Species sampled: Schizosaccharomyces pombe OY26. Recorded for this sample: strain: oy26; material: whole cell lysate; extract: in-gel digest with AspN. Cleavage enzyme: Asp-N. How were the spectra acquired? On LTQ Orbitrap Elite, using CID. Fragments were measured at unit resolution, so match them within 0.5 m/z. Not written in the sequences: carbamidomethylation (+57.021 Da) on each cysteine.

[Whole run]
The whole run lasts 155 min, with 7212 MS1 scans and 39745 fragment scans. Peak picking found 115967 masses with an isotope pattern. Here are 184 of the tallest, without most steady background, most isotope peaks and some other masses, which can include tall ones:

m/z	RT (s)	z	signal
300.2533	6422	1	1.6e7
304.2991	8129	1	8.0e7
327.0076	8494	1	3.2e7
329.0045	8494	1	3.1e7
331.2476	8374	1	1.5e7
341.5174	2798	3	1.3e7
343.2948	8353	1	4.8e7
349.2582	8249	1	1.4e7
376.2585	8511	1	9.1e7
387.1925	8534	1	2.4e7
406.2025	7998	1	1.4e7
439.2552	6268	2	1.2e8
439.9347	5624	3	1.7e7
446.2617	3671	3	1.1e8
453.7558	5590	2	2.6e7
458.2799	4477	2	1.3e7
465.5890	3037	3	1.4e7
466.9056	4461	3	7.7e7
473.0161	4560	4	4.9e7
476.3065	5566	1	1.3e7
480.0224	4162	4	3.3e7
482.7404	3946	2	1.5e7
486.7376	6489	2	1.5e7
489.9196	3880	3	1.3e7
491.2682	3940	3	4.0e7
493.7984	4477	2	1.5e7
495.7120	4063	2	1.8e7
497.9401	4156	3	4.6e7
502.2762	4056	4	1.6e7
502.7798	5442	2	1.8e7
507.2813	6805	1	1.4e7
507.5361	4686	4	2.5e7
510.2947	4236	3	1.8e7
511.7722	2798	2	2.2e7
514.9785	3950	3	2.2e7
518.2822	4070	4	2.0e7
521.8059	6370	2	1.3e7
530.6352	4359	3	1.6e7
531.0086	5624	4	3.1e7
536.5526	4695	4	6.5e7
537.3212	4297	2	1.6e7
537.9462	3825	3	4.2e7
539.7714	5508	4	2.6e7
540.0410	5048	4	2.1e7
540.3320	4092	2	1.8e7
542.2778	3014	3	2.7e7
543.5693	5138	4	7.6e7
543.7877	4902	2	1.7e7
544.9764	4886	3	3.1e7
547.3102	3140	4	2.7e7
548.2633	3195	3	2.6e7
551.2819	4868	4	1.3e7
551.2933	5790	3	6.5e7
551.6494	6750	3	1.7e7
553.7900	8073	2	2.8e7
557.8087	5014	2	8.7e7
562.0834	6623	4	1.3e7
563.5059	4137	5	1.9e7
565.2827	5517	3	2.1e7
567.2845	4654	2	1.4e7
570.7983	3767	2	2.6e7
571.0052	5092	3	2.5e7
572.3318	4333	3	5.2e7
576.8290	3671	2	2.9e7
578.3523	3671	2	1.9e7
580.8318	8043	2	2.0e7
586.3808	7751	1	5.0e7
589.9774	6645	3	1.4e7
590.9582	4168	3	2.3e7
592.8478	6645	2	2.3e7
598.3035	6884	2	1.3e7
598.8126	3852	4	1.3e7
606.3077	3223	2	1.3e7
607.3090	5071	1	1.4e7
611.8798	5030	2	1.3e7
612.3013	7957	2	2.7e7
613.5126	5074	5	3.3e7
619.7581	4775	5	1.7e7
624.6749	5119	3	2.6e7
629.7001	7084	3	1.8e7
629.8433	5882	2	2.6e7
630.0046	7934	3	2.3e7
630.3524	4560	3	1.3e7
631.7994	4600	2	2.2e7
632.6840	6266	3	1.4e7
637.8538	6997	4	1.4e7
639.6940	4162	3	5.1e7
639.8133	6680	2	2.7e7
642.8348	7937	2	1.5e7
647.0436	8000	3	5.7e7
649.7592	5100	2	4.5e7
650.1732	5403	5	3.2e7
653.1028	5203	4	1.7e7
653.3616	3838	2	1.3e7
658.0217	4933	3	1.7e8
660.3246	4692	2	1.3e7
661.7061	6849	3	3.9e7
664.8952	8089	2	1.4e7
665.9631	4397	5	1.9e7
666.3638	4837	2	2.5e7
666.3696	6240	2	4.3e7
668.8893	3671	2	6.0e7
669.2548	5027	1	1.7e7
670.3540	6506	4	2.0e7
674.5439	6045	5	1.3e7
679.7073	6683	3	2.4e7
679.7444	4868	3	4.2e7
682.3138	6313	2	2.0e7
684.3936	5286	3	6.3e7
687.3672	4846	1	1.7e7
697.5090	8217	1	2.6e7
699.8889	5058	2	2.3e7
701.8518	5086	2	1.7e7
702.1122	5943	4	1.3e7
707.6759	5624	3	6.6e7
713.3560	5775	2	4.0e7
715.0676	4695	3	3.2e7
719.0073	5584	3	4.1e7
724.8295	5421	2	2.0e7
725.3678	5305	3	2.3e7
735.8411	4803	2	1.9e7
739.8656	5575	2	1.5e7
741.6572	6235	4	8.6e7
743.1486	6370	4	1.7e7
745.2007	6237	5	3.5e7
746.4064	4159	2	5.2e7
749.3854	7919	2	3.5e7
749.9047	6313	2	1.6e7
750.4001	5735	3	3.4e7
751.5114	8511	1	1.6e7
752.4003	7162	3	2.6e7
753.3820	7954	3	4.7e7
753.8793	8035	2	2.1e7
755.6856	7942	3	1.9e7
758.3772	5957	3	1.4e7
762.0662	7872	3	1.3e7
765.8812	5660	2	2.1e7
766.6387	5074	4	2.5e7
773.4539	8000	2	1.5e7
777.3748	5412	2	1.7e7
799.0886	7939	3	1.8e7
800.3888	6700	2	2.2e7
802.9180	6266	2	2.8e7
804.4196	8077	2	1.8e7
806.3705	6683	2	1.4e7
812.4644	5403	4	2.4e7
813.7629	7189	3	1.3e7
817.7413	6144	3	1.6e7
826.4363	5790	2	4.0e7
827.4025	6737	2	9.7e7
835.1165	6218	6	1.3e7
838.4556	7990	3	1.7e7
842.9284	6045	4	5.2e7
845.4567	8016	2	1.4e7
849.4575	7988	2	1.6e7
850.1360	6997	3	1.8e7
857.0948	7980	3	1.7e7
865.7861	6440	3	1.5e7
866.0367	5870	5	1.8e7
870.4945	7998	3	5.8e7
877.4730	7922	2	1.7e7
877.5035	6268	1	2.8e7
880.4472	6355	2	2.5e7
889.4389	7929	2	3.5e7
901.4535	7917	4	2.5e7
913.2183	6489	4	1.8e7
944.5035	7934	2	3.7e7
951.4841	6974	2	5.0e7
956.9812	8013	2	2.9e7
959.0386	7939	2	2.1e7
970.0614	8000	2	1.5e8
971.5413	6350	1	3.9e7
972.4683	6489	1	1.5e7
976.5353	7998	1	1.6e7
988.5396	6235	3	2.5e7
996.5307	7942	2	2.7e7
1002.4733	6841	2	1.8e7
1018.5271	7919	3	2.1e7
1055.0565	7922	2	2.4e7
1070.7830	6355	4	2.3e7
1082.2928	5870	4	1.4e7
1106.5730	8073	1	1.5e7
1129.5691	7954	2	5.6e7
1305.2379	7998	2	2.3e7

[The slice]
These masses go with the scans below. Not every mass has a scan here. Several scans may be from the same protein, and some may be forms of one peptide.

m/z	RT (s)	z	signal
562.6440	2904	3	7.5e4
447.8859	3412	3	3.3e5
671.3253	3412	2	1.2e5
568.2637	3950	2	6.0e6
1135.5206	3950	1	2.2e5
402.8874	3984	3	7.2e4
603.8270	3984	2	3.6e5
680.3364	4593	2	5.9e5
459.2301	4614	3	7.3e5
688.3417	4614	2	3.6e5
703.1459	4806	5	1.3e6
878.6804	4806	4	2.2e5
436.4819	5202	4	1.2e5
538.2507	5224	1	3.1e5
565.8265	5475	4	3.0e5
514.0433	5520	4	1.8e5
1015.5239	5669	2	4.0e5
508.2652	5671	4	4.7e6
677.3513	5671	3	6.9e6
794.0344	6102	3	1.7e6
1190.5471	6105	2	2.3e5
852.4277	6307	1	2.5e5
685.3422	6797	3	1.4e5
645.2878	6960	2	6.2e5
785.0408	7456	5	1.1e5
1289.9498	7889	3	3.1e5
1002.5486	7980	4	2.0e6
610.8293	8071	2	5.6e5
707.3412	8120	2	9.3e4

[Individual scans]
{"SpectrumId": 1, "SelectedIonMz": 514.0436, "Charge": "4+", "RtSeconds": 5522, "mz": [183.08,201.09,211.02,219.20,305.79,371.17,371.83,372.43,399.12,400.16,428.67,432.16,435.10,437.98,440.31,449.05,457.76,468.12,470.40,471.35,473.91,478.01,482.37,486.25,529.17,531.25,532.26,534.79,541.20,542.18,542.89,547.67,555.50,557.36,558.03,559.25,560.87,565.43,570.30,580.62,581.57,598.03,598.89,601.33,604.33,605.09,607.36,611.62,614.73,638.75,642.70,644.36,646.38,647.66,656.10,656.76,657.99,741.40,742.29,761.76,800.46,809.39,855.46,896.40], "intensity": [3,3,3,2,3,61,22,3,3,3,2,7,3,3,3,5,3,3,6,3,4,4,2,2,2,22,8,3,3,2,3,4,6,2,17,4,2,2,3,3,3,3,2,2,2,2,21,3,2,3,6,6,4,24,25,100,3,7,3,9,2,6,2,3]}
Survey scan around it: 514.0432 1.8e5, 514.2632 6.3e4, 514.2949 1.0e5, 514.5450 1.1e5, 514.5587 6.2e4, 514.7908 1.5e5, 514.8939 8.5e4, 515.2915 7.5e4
Candidate: KKDVSKNIERKKETVHN, probability 0.80; something unlisted, probability 0.20
Marked peaks: 371.83 is b_3; 558.03 is b_5

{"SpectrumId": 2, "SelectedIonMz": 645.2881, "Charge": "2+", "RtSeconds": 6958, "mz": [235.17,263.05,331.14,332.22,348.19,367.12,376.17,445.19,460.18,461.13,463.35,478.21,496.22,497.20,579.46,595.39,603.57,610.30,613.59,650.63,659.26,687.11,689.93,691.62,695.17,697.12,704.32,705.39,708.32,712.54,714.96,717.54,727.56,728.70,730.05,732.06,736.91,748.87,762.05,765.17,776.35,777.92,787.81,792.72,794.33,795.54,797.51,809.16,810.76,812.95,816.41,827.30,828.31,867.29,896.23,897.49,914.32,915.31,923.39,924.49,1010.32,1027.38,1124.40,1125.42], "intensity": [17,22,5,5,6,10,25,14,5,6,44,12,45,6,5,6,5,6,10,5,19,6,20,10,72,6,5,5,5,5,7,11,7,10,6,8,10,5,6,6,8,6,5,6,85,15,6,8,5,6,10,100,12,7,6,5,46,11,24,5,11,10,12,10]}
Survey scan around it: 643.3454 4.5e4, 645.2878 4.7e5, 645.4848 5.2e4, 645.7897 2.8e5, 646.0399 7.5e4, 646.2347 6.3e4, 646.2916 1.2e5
Candidate: DFISPAYESNF, probability 0.99
Marked peaks: 827.30 is y_7; 794.33 is b_7; 914.32 is y_8; 496.22 is y_4; 463.35 is b_4; 376.17 is b_3; 923.39 is b_8; 263.05 is b_2; 659.26 is y_5; 235.17 is a_2; 445.19 is b_4-H2O; 828.31 is y_7 M+1; 1124.40 is b_10; 478.21 is y_4-H2O; 1010.32 is b_9; 915.31 is y_8 M+1; 367.12 is y_3; 1125.42 is b_10 M+1; 1027.38 is y_9; 776.35 is b_7-H2O; 497.20 is y_4 M+1; 348.19 is a_3; 924.49 is b_8 M+1

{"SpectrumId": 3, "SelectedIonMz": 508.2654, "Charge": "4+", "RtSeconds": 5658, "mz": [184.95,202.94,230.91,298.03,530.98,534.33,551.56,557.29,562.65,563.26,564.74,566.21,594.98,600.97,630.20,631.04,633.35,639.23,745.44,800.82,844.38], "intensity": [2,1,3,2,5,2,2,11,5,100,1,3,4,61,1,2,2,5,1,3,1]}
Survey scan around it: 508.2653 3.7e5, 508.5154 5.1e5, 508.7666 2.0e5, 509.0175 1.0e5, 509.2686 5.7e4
Candidate: DDIPTTKEAFWYRKLF, probability 0.90
Marked peaks: 563.26 is y_4; 600.97 is y_14^3+; 639.23 is y_15^3+; 566.21 is y_8^2+; 230.91 is b_2

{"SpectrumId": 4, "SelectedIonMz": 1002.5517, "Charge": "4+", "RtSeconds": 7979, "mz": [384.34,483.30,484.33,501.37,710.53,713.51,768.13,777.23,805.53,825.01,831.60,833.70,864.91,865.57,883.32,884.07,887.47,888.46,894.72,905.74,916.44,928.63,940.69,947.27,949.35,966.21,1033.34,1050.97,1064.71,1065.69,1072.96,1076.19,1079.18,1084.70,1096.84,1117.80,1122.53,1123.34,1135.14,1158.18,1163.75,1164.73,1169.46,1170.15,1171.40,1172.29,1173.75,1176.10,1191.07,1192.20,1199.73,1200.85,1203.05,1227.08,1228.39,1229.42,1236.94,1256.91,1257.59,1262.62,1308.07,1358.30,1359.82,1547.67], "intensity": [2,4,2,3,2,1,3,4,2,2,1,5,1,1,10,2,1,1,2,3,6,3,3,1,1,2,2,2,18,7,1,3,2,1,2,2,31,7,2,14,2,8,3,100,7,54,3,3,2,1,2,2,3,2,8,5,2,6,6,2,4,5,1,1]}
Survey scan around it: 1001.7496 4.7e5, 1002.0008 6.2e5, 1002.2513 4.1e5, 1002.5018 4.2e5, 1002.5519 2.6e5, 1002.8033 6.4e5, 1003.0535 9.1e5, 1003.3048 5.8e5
Candidate: DANTVPAIERILTTGIVDPISAVASAALVSAYHLYPVAK, probability 0.90
Marked peaks: 1170.15 is y_34^3+; 1122.53 is y_22^2+; 1064.71 is y_21^2+; 883.32 is b_17^2+ or a_9; 1228.39 is y_24^2+; 1256.91 is y_25^2+; 833.70 is b_16^2+; 483.30 is b_5-H2O; 940.69 is b_18^2+; 905.74 is y_27^3+; 501.37 is b_5; 1076.19 is y_31^3+; 1200.85 is b_24-H2O^2+; 484.33 is b_5-H2O M+1

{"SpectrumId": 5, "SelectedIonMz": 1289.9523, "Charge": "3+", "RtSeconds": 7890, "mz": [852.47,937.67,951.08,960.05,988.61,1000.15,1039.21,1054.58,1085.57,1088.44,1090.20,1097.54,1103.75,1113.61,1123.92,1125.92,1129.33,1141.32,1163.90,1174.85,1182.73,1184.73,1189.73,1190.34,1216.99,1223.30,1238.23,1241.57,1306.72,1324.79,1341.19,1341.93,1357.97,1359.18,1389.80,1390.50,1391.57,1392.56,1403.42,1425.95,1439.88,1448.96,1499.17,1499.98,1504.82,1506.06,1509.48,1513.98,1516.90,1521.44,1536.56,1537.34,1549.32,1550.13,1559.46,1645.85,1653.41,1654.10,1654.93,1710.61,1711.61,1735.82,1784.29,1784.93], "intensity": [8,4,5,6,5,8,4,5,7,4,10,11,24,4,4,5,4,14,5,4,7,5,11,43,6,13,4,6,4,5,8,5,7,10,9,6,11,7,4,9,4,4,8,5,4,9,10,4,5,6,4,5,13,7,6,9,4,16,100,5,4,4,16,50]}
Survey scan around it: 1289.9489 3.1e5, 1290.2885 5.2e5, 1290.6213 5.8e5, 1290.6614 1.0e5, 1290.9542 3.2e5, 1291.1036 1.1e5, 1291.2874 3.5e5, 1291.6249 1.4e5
Candidate: DSVPYPLTTLTNTLQFTTKEIDIHTGEPEEEGYE, probability 0.90
Marked peaks: 1103.75 is y_19-H2O^2+; 1654.10 is y_29^2+; 1784.29 is y_31^2+; 1189.73 is y_31^3+; 1391.57 is y_24^2+; 1389.80 is y_12; 852.47 is y_7; 1182.73 is b_21^2+; 1516.90 is b_14; 1039.21 is y_18^2+

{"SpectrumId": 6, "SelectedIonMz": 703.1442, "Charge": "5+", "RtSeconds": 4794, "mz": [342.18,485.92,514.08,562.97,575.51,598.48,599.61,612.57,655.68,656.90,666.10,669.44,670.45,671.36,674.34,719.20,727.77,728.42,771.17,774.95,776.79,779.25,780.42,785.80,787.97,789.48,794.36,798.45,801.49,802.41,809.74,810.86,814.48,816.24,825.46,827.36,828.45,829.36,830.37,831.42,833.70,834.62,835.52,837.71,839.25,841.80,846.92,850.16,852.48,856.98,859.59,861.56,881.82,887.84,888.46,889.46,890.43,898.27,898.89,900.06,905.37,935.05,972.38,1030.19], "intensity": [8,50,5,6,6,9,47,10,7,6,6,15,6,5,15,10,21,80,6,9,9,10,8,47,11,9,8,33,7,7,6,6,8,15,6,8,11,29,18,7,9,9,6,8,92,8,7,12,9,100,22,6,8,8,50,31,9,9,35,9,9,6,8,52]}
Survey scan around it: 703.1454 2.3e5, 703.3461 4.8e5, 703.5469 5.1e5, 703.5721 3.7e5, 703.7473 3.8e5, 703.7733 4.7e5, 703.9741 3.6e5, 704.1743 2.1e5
Candidate: DTVMRWVPKAEWGCPEDPSGRYQAGHVAALK, probability 0.90
Marked peaks: 888.46 is b_7; 785.80 is y_15^2+; 599.61 is y_17^3+; 889.46 is b_7 M+1; 850.16 is y_16^2+; 779.25 is b_13^2+; 789.48 is b_6

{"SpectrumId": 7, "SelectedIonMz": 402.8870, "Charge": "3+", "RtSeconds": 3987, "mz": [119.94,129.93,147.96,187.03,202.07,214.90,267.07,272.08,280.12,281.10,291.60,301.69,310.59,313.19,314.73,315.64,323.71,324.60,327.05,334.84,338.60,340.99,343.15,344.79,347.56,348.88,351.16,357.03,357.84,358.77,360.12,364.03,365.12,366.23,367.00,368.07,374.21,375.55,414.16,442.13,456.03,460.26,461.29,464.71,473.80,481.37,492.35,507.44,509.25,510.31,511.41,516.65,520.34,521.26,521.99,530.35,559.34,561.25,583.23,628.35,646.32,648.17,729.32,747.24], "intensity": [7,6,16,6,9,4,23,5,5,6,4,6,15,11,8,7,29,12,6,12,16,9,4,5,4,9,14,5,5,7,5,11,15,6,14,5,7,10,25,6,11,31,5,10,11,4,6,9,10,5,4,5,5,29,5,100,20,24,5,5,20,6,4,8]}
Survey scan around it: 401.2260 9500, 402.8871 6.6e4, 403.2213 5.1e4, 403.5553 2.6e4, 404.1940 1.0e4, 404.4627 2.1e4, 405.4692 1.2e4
Candidate: DRAAFSVKALE, probability 0.99
Marked peaks: 530.35 is b_10^2+; 460.26 is y_4; 323.71 is y_6^2+; 521.26 is b_10-H2O^2+; 414.16 is b_4; 561.25 is b_5; 559.34 is y_5; 646.32 is y_6; 147.96 is y_1; 473.80 is b_9^2+; 464.71 is b_9-H2O^2+; 747.24 is b_7; 374.21 is b_7^2+; 281.10 is b_5^2+; 280.12 is y_5^2+; 461.29 is y_4 M+1; 272.08 is b_2; 628.35 is y_6-H2O; 343.15 is b_3; 729.32 is b_7-H2O

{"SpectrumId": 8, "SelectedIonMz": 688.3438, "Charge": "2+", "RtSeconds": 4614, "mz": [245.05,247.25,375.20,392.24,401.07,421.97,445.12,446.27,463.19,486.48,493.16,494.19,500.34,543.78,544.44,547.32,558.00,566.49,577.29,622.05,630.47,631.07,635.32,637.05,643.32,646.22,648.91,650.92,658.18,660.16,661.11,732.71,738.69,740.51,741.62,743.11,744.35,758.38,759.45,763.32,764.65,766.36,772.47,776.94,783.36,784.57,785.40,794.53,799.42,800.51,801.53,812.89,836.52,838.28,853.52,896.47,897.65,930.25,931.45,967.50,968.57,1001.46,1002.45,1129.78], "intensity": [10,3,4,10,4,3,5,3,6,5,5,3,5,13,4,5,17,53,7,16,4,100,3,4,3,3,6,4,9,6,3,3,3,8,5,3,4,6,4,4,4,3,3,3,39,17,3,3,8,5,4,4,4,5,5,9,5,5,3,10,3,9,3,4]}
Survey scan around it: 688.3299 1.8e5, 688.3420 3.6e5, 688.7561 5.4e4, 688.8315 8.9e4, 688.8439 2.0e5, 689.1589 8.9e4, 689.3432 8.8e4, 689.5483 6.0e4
Candidate: DEFALPRREWG, probability 0.99
Marked peaks: 631.07 is y_10^2+; 566.49 is y_9^2+; 783.36 is y_6-NH3; 622.05 is y_10-H2O^2+; 245.05 is b_2; 967.50 is b_8-H2O or y_8-NH3; 392.24 is b_3; 896.47 is y_7-NH3; 463.19 is b_4; 547.32 is y_4; 897.65 is y_7-NH3 M+1; 445.12 is b_4-H2O

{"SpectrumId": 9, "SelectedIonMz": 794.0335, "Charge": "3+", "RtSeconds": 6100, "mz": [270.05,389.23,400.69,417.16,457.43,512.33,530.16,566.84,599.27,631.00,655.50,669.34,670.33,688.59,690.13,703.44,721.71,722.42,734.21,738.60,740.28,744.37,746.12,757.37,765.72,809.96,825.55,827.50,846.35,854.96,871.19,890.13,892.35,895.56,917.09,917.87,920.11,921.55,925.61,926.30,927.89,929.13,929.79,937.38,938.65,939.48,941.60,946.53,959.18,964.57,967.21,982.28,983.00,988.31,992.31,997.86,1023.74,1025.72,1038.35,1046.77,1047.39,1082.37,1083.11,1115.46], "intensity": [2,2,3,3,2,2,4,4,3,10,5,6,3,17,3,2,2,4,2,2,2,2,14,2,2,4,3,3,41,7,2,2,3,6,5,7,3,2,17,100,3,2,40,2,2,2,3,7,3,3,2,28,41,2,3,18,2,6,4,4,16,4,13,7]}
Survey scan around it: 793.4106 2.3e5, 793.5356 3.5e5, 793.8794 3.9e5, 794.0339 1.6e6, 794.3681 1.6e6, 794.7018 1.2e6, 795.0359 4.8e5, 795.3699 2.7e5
Candidate: DTAELCISDDEFALPRREWG, probability 0.99
Marked peaks: 926.30 is y_15^2+; 846.35 is y_14^2+; 982.28 is y_16^2+; 688.59 is y_11^2+; 1047.39 is y_17^2+; 746.12 is y_12^2+; 631.00 is y_10^2+; 895.56 is y_7-H2O; 417.16 is b_4; 512.33 is b_5-H2O; 703.44 is y_5

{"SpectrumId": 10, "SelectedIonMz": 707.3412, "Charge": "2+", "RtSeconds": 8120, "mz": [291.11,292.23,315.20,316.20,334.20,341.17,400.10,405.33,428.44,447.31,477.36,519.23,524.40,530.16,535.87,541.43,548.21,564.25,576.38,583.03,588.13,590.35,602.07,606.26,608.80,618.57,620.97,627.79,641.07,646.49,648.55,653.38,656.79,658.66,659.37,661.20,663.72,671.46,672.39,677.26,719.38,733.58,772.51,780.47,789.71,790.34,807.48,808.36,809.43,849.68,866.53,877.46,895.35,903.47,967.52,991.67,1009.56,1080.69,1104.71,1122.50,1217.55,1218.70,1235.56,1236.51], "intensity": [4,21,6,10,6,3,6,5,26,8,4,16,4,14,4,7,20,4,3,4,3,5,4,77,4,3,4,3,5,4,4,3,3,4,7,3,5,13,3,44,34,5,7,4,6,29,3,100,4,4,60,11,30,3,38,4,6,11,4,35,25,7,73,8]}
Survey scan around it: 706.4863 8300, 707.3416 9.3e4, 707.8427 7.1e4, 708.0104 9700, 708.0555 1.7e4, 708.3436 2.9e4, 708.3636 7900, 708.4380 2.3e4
Candidate: DSMLTFLSNILC, probability 0.99
Marked peaks: 808.36 is b_7; 606.26 is y_5; 1235.56 is b_11; 866.53 is y_7; 677.26 is b_6-H2O; 967.52 is y_8; 1122.50 is b_10; 719.38 is y_6; 895.35 is b_8; 790.34 is b_7-H2O; 1217.55 is b_11-H2O; 292.23 is y_2; 548.21 is b_5; 519.23 is y_4; 530.16 is b_5-H2O; 877.46 is b_8-H2O; 1080.69 is y_9; 316.20 is b_3-H2O; 1236.51 is b_11 M+1; 447.31 is b_4; 1009.56 is b_9; 334.20 is b_3; 405.33 is y_3; 809.43 is b_7 M+1

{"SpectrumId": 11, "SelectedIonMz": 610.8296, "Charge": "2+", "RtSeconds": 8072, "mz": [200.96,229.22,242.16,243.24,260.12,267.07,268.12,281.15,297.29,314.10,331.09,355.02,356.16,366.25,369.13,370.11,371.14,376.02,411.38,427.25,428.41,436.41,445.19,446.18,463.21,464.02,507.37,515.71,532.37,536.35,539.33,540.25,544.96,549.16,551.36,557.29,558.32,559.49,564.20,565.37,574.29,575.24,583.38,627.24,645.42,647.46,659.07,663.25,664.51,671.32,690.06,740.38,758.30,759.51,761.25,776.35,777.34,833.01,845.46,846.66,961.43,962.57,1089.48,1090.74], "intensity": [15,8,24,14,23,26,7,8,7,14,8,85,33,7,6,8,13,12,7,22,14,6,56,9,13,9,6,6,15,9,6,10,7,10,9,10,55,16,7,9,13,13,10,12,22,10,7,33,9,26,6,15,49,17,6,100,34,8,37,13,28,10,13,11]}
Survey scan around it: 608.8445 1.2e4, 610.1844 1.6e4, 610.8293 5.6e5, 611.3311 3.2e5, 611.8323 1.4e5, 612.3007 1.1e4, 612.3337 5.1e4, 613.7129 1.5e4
Candidate: DLFSSLLGQQL, probability 0.99
Marked peaks: 776.35 is b_7; 445.19 is y_4; 558.32 is y_5; 758.30 is y_7; 845.46 is y_8; 777.34 is b_7 M+1; 663.25 is b_6; 961.43 is b_9; 671.32 is y_6; 242.16 is y_2-H2O; 260.12 is y_2; 427.25 is y_4-H2O; 559.49 is y_5 M+1; 740.38 is y_7-H2O; 1089.48 is b_10; 371.14 is y_3-NH3; 463.21 is b_4; 376.02 is b_3; 962.57 is b_9 M+1; 446.18 is y_4 M+1; 229.22 is b_2; 370.11 is y_3-H2O

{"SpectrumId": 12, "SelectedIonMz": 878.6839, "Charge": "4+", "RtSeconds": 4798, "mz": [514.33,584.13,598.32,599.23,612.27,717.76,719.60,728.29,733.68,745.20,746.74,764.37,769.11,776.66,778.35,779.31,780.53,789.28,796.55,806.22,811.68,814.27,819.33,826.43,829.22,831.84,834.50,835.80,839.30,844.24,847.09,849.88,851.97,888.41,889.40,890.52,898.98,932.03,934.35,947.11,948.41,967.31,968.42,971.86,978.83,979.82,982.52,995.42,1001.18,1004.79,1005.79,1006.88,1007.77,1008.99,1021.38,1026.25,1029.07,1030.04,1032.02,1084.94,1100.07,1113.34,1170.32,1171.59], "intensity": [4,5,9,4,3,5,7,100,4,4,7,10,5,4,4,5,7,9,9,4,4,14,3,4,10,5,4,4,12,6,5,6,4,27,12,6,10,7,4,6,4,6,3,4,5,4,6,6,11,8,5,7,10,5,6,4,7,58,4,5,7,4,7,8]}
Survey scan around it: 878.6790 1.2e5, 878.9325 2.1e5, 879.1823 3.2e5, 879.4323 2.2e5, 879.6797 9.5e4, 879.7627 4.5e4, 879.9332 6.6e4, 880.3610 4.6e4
Candidate: DTVMRWVPKAEWGCPEDPSGRYQAGHVAALK, probability 0.90
Marked peaks: 888.41 is b_7; 889.40 is b_7 M+1; 789.28 is b_6

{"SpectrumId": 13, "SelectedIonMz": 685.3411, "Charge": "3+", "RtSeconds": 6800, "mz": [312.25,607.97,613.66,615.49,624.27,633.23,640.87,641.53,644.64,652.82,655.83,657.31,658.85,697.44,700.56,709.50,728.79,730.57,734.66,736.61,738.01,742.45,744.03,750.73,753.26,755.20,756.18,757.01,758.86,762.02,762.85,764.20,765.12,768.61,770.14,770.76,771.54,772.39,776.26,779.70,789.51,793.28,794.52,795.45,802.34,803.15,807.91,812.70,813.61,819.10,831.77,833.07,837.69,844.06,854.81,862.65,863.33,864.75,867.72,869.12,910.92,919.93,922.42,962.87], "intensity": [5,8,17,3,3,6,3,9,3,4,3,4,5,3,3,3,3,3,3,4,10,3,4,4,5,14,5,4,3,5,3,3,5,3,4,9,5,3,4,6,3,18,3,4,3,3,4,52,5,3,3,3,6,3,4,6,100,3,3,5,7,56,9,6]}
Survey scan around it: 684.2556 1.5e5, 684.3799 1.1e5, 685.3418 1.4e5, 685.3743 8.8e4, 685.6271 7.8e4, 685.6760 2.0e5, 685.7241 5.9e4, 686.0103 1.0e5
Candidate: DTLTDDELNFTKEMILR, probability 0.99
Marked peaks: 863.33 is y_14^2+; 919.93 is y_15^2+; 812.70 is y_13^2+; 613.66 is y_15^3+; 755.20 is y_12^2+; 789.51 is y_6

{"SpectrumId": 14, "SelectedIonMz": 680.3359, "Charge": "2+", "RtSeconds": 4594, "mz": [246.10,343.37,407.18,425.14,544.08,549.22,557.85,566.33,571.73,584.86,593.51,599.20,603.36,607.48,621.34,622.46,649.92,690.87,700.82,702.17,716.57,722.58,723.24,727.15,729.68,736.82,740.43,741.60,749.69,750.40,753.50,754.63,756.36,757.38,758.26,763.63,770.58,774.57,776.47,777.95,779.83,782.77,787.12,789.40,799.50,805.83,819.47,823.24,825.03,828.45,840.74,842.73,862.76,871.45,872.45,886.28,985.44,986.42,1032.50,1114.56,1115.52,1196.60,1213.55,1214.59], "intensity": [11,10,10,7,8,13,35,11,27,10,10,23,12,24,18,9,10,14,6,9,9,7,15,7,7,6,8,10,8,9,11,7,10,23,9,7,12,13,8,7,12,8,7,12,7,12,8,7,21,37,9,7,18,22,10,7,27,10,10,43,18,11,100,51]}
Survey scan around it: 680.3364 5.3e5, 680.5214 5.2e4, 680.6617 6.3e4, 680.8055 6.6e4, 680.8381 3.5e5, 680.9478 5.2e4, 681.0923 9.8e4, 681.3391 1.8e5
Candidate: DIVSRWNNEVQ, probability 0.99
Marked peaks: 1213.55 is b_10; 1214.59 is b_10 M+1; 1114.56 is b_9; 557.85 is b_9^2+; 985.44 is b_8; 607.48 is b_10^2+; 757.38 is b_6; 871.45 is b_7; 1115.52 is b_9 M+1; 789.40 is y_6; 603.36 is y_5; 246.10 is y_2; 1196.60 is b_10-NH3; 566.33 is y_9^2+; 1032.50 is y_8; 872.45 is b_7 M+1; 986.42 is b_8 M+1; 758.26 is b_6 M+1; 740.43 is b_6-NH3

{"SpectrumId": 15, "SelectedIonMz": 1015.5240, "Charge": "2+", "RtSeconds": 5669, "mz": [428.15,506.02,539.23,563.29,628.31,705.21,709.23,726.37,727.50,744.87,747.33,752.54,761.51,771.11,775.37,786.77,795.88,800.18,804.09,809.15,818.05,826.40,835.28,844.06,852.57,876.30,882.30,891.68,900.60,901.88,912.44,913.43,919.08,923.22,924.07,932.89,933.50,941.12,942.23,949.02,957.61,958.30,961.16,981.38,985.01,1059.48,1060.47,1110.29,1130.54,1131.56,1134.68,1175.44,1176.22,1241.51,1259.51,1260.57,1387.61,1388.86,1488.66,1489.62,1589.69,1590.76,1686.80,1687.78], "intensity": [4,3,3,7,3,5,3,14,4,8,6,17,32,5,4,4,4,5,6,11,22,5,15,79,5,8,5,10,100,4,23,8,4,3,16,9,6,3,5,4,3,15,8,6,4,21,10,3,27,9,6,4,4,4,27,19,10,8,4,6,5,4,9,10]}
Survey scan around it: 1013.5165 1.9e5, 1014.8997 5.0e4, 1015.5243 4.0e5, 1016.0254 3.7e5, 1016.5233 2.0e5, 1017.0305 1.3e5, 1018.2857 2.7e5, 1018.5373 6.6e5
Candidate: DDIPTTKEAFWYRKLF, probability 0.99
Marked peaks: 900.60 is y_14^2+; 844.06 is y_13^2+; 1130.54 is y_8; 1259.51 is y_9; 912.44 is y_6; 1059.48 is y_7; 1260.57 is y_9 M+1; 924.07 is b_15-H2O^2+; 958.30 is y_15^2+; 726.37 is y_5; 1387.61 is y_10; 1687.78 is y_13 M+1; 1060.47 is y_7 M+1; 932.89 is b_15^2+; 1686.80 is y_13; 1131.56 is y_8 M+1; 744.87 is y_11^2+; 876.30 is b_14^2+; 913.43 is y_6 M+1; 563.29 is y_4; 1589.69 is y_12; 882.30 is b_8-H2O; 1488.66 is y_11; 1590.76 is y_12 M+1; 727.50 is y_5 M+1; 1241.51 is y_9-H2O; 709.23 is y_5-NH3

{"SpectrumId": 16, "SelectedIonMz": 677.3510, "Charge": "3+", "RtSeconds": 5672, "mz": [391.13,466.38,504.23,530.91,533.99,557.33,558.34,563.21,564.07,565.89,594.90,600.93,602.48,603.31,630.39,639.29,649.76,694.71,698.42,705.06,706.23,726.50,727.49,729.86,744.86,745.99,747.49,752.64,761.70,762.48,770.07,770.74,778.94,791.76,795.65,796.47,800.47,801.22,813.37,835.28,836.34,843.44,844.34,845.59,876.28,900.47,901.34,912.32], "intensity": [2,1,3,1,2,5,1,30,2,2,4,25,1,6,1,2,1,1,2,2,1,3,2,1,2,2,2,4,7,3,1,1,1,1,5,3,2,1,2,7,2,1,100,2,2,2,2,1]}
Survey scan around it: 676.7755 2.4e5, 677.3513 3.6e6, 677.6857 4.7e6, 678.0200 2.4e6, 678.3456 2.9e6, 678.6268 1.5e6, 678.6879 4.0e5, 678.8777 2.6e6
Candidate: DDIPTTKEAFWYRKLF, probability 0.99
Marked peaks: 844.34 is y_13^2+; 563.21 is y_4 or y_13^3+; 600.93 is y_14^3+; 795.65 is y_12^2+; 726.50 is y_5; 900.47 is b_8; 901.34 is b_8 M+1

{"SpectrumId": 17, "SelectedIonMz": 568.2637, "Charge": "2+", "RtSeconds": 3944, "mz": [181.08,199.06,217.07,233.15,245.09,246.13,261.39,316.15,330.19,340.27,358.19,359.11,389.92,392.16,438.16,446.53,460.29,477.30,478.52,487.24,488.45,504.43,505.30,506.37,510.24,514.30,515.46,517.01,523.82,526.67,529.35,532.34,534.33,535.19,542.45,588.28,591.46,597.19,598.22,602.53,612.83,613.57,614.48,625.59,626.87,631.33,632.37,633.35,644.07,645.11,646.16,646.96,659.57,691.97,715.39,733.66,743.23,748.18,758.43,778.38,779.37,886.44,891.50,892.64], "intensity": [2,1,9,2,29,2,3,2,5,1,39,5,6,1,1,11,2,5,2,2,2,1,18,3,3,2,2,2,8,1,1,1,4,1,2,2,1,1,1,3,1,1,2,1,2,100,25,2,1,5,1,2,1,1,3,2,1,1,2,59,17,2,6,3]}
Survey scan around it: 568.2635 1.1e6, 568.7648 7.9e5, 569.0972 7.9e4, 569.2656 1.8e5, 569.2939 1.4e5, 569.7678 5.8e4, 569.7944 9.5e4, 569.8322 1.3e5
Candidate: DEIFPRQCA, probability 0.99
Marked peaks: 631.33 is y_5; 778.38 is y_6; 358.19 is b_3; 245.09 is b_2; 632.37 is y_5 M+1; 505.30 is b_4; 779.37 is y_6 M+1; 446.53 is y_7^2+; 217.07 is a_2; 523.82 is b_8^2+; 891.50 is y_7; 389.92 is y_6^2+; 330.19 is a_3; 359.11 is b_3 M+1; 477.30 is a_4; 534.33 is y_4; 506.37 is b_4 M+1; 892.64 is y_7 M+1; 758.43 is b_6; 535.19 is y_4 M+1

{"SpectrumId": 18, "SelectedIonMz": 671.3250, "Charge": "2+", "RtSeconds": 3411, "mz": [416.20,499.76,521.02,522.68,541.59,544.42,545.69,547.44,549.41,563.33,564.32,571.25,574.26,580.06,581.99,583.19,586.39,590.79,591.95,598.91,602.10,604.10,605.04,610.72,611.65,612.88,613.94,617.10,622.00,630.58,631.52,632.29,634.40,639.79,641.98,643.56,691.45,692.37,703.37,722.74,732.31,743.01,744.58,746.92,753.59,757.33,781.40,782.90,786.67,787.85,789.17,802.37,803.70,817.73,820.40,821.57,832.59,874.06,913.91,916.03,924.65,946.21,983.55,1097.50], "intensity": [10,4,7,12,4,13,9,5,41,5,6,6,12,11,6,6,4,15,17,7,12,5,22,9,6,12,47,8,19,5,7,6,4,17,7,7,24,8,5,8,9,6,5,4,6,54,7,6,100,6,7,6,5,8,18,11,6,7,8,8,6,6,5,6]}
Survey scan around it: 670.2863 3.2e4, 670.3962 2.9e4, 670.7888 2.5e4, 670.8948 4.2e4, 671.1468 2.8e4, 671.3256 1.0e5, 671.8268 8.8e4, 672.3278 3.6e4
Candidate: DEGGYEFKRAAV, probability 0.99
Marked peaks: 613.94 is y_11^2+; 549.41 is y_10^2+; 691.45 is y_6; 820.40 is y_7; 544.42 is y_5; 612.88 is b_11^2+; 821.57 is y_7 M+1; 416.20 is y_4; 692.37 is y_6 M+1; 1097.50 is y_10; 983.55 is y_8

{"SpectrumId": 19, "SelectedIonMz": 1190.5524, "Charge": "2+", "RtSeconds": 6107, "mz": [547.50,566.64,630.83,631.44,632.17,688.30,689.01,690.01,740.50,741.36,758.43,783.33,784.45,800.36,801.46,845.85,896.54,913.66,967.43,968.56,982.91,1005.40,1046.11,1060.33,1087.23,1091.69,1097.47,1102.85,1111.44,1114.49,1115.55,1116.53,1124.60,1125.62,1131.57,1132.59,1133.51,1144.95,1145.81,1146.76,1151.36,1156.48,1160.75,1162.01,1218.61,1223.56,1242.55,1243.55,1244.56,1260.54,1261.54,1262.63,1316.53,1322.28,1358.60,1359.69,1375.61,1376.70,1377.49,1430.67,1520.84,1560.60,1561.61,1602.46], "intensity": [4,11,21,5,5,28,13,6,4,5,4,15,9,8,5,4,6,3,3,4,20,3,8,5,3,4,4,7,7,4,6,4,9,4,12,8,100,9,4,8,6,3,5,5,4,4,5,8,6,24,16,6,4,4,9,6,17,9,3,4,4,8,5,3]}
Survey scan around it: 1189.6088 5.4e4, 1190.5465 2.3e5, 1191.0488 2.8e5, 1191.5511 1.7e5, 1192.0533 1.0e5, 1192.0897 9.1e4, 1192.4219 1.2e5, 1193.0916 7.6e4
Candidate: DTAELCISDDEFALPRREWG, probability 0.99
Marked peaks: 1133.51 is y_19^2+; 688.30 is y_11^2+; 1260.54 is y_10; 630.83 is y_10^2+; 982.91 is y_16^2+; 1375.61 is y_11; 1261.54 is y_10 M+1; 783.33 is y_6-NH3; 1131.57 is y_9; 1376.70 is y_11 M+1; 784.45 is y_6-NH3 M+1; 1358.60 is y_11-NH3; 1132.59 is y_9 M+1; 1560.60 is y_13-NH3; 1243.55 is y_10-NH3; 800.36 is y_6; 1244.56 is y_10-NH3 M+1; 1359.69 is y_11-NH3 M+1; 1242.55 is y_10-H2O; 801.46 is y_6 M+1; 1561.61 is y_13-NH3 M+1; 1114.49 is y_9-NH3; 845.85 is y_14^2+; 1005.40 is b_9; 967.43 is y_8-NH3

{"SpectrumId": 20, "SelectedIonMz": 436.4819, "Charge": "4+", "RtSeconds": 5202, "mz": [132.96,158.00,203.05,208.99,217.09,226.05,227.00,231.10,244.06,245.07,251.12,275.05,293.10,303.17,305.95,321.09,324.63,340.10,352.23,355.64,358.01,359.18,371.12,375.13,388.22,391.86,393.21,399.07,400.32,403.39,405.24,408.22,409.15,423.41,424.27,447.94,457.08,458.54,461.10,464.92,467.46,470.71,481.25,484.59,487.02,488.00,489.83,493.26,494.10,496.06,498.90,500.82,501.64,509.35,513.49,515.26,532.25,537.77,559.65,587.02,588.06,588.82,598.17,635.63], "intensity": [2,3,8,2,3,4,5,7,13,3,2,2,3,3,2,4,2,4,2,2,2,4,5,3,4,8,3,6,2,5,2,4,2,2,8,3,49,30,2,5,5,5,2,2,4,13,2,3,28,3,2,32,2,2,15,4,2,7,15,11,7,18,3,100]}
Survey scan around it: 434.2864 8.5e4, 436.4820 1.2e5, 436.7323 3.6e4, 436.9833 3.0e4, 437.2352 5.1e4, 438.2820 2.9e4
Candidate: DQMVPFLHGWLKSKG, probability 0.99
Marked peaks: 635.63 is y_11^2+; 457.08 is y_8^2+ or y_12^3+; 500.82 is y_13^3+; 513.49 is y_9^2+ or b_9^2+; 244.06 is b_2; 587.02 is y_10^2+; 391.86 is y_10^3+; 375.13 is b_3; 532.25 is y_5

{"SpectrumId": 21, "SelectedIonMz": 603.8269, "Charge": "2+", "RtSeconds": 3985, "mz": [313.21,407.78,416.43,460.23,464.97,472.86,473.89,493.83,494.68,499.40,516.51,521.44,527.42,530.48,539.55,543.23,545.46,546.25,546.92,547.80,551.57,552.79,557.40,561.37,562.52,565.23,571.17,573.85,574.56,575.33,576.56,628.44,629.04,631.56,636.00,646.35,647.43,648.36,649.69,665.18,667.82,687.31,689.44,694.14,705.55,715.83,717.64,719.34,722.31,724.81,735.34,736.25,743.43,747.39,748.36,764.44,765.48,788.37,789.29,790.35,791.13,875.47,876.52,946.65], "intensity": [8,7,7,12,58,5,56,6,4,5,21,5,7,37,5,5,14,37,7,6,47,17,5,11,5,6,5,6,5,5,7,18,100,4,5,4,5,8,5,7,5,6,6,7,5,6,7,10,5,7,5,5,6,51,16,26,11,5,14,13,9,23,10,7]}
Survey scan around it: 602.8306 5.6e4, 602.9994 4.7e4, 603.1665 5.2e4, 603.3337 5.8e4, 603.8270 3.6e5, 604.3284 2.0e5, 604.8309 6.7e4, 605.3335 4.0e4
Same neutral mass as scan 7, in a different charge state and at about the same time. Shared peaks include that scan's b_5, b_7, b_9^2+, b_10^2+, y_4 and y_6.
Candidate: DRAAFSVKALE, probability 0.99
Marked peaks: 473.89 is b_9^2+; 747.39 is b_7; 546.25 is y_10^2+; 530.48 is b_10^2+; 875.47 is b_8; 628.44 is y_6-H2O; 748.36 is b_7 M+1; 460.23 is y_4; 561.37 is b_5; 876.52 is b_8 M+1; 648.36 is b_6; 946.65 is b_9; 543.23 is b_5-H2O; 562.52 is b_5 M+1; 646.35 is y_6

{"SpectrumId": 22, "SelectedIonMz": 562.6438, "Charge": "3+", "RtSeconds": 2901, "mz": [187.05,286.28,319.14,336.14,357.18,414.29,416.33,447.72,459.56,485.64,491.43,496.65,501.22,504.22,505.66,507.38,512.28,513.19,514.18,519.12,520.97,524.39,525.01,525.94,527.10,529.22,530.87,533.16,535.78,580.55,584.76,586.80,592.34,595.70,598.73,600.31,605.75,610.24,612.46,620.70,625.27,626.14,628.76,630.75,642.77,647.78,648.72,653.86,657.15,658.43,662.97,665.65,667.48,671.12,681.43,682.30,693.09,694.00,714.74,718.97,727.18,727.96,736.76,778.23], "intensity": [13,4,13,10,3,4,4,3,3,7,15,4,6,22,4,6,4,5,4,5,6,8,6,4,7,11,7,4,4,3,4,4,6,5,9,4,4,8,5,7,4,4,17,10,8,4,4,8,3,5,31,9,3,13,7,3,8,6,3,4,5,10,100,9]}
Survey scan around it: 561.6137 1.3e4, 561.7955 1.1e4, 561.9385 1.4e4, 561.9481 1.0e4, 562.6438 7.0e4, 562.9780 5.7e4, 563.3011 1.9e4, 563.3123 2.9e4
Candidate: DVSESKLRSKQAPQL, probability 0.99
Marked peaks: 736.76 is y_13^2+; 628.76 is y_11^2+; 491.43 is y_13^3+; 187.05 is a_2; 665.65 is b_12^2+; 778.23 is b_14^2+; 693.09 is y_12^2+; 357.18 is y_3

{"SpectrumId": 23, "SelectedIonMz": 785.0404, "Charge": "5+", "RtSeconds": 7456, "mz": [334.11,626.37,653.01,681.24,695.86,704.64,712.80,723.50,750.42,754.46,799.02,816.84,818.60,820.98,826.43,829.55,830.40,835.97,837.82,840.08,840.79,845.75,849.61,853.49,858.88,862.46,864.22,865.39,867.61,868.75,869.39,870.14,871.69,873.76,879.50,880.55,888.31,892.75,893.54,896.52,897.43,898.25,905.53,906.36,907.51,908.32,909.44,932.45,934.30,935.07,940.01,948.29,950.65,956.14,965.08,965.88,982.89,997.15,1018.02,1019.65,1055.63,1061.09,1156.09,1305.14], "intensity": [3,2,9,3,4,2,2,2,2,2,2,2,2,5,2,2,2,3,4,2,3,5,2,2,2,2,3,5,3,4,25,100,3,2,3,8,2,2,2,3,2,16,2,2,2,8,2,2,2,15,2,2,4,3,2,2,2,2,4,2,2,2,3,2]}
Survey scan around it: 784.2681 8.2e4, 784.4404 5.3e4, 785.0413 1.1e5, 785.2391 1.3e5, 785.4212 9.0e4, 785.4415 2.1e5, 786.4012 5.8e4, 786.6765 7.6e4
Candidate: DAFLPVVKSDKIPSLPALERSLVIYISERKFGQGF picked at isotope +1, probability 0.80; something unlisted, probability 0.20
Marked peaks: 870.14 is y_23^3+; 853.49 is b_8-NH3

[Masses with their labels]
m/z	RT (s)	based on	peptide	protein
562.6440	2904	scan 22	DVSESKLRSKQAPQL	bfr2
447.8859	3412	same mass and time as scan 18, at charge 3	DEGGYEFKRAAV	sec21
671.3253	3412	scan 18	DEGGYEFKRAAV	sec21
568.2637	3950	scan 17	DEIFPRQCA	asn1
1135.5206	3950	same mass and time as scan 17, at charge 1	DEIFPRQCA	asn1
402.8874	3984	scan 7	DRAAFSVKALE	sec21
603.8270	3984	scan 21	DRAAFSVKALE	sec21
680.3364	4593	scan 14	DIVSRWNNEVQ	sec21
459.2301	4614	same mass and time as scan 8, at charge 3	DEFALPRREWG	asn1
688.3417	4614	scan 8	DEFALPRREWG	asn1
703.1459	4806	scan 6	DTVMRWVPKAEWGCPEDPSGRYQAGHVAALK	asn1
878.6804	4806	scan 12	DTVMRWVPKAEWGCPEDPSGRYQAGHVAALK	asn1
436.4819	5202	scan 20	DQMVPFLHGWLKSKG	sec21
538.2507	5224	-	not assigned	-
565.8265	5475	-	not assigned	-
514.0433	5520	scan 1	KKDVSKNIERKKETVHN (uncertain)	-
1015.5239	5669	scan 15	DDIPTTKEAFWYRKLF	asn1
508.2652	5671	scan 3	DDIPTTKEAFWYRKLF	asn1
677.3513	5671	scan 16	DDIPTTKEAFWYRKLF	asn1
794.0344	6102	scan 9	DTAELCISDDEFALPRREWG	asn1
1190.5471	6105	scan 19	DTAELCISDDEFALPRREWG	asn1
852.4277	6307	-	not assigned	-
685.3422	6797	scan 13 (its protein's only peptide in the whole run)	DTLTDDELNFTKEMILR	spn1 (rests on one peptide)
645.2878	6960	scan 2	DFISPAYESNF	sec21
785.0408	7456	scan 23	DAFLPVVKSDKIPSLPALERSLVIYISERKFGQGF picked at isotope +1 (uncertain)	sec21, if the peptide is right
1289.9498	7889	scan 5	DSVPYPLTTLTNTLQFTTKEIDIHTGEPEEEGYE	sec21
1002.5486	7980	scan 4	DANTVPAIERILTTGIVDPISAVASAALVSAYHLYPVAK	sec21
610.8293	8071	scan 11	DLFSSLLGQQL	bfr2
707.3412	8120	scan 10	DSMLTFLSNILC	sec21

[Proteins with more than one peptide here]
- Scans 2, 4, 5, 7, 10, 14, 18, 20 and 21: 8 peptides of Probable coatomer subunit gamma (sec21, P87140). These scans cover residues 130-179, 269-283, 415-438, 548-558, 746-779 and 793-803 of its 905 residues. Scan 23 may belong here too.
- Scans 3, 6, 8, 9, 12, 15, 16, 17 and 19: 5 peptides of Probable asparagine synthetase [glutamine-hydrolyzing] (asn1, P78753). These scans cover residues 482-557 of its 557 residues.
- Scans 11 and 22: 2 peptides of Protein bfr2 (bfr2, Q9US05). These scans cover residues 51-65 and 410-420 of its 452 residues.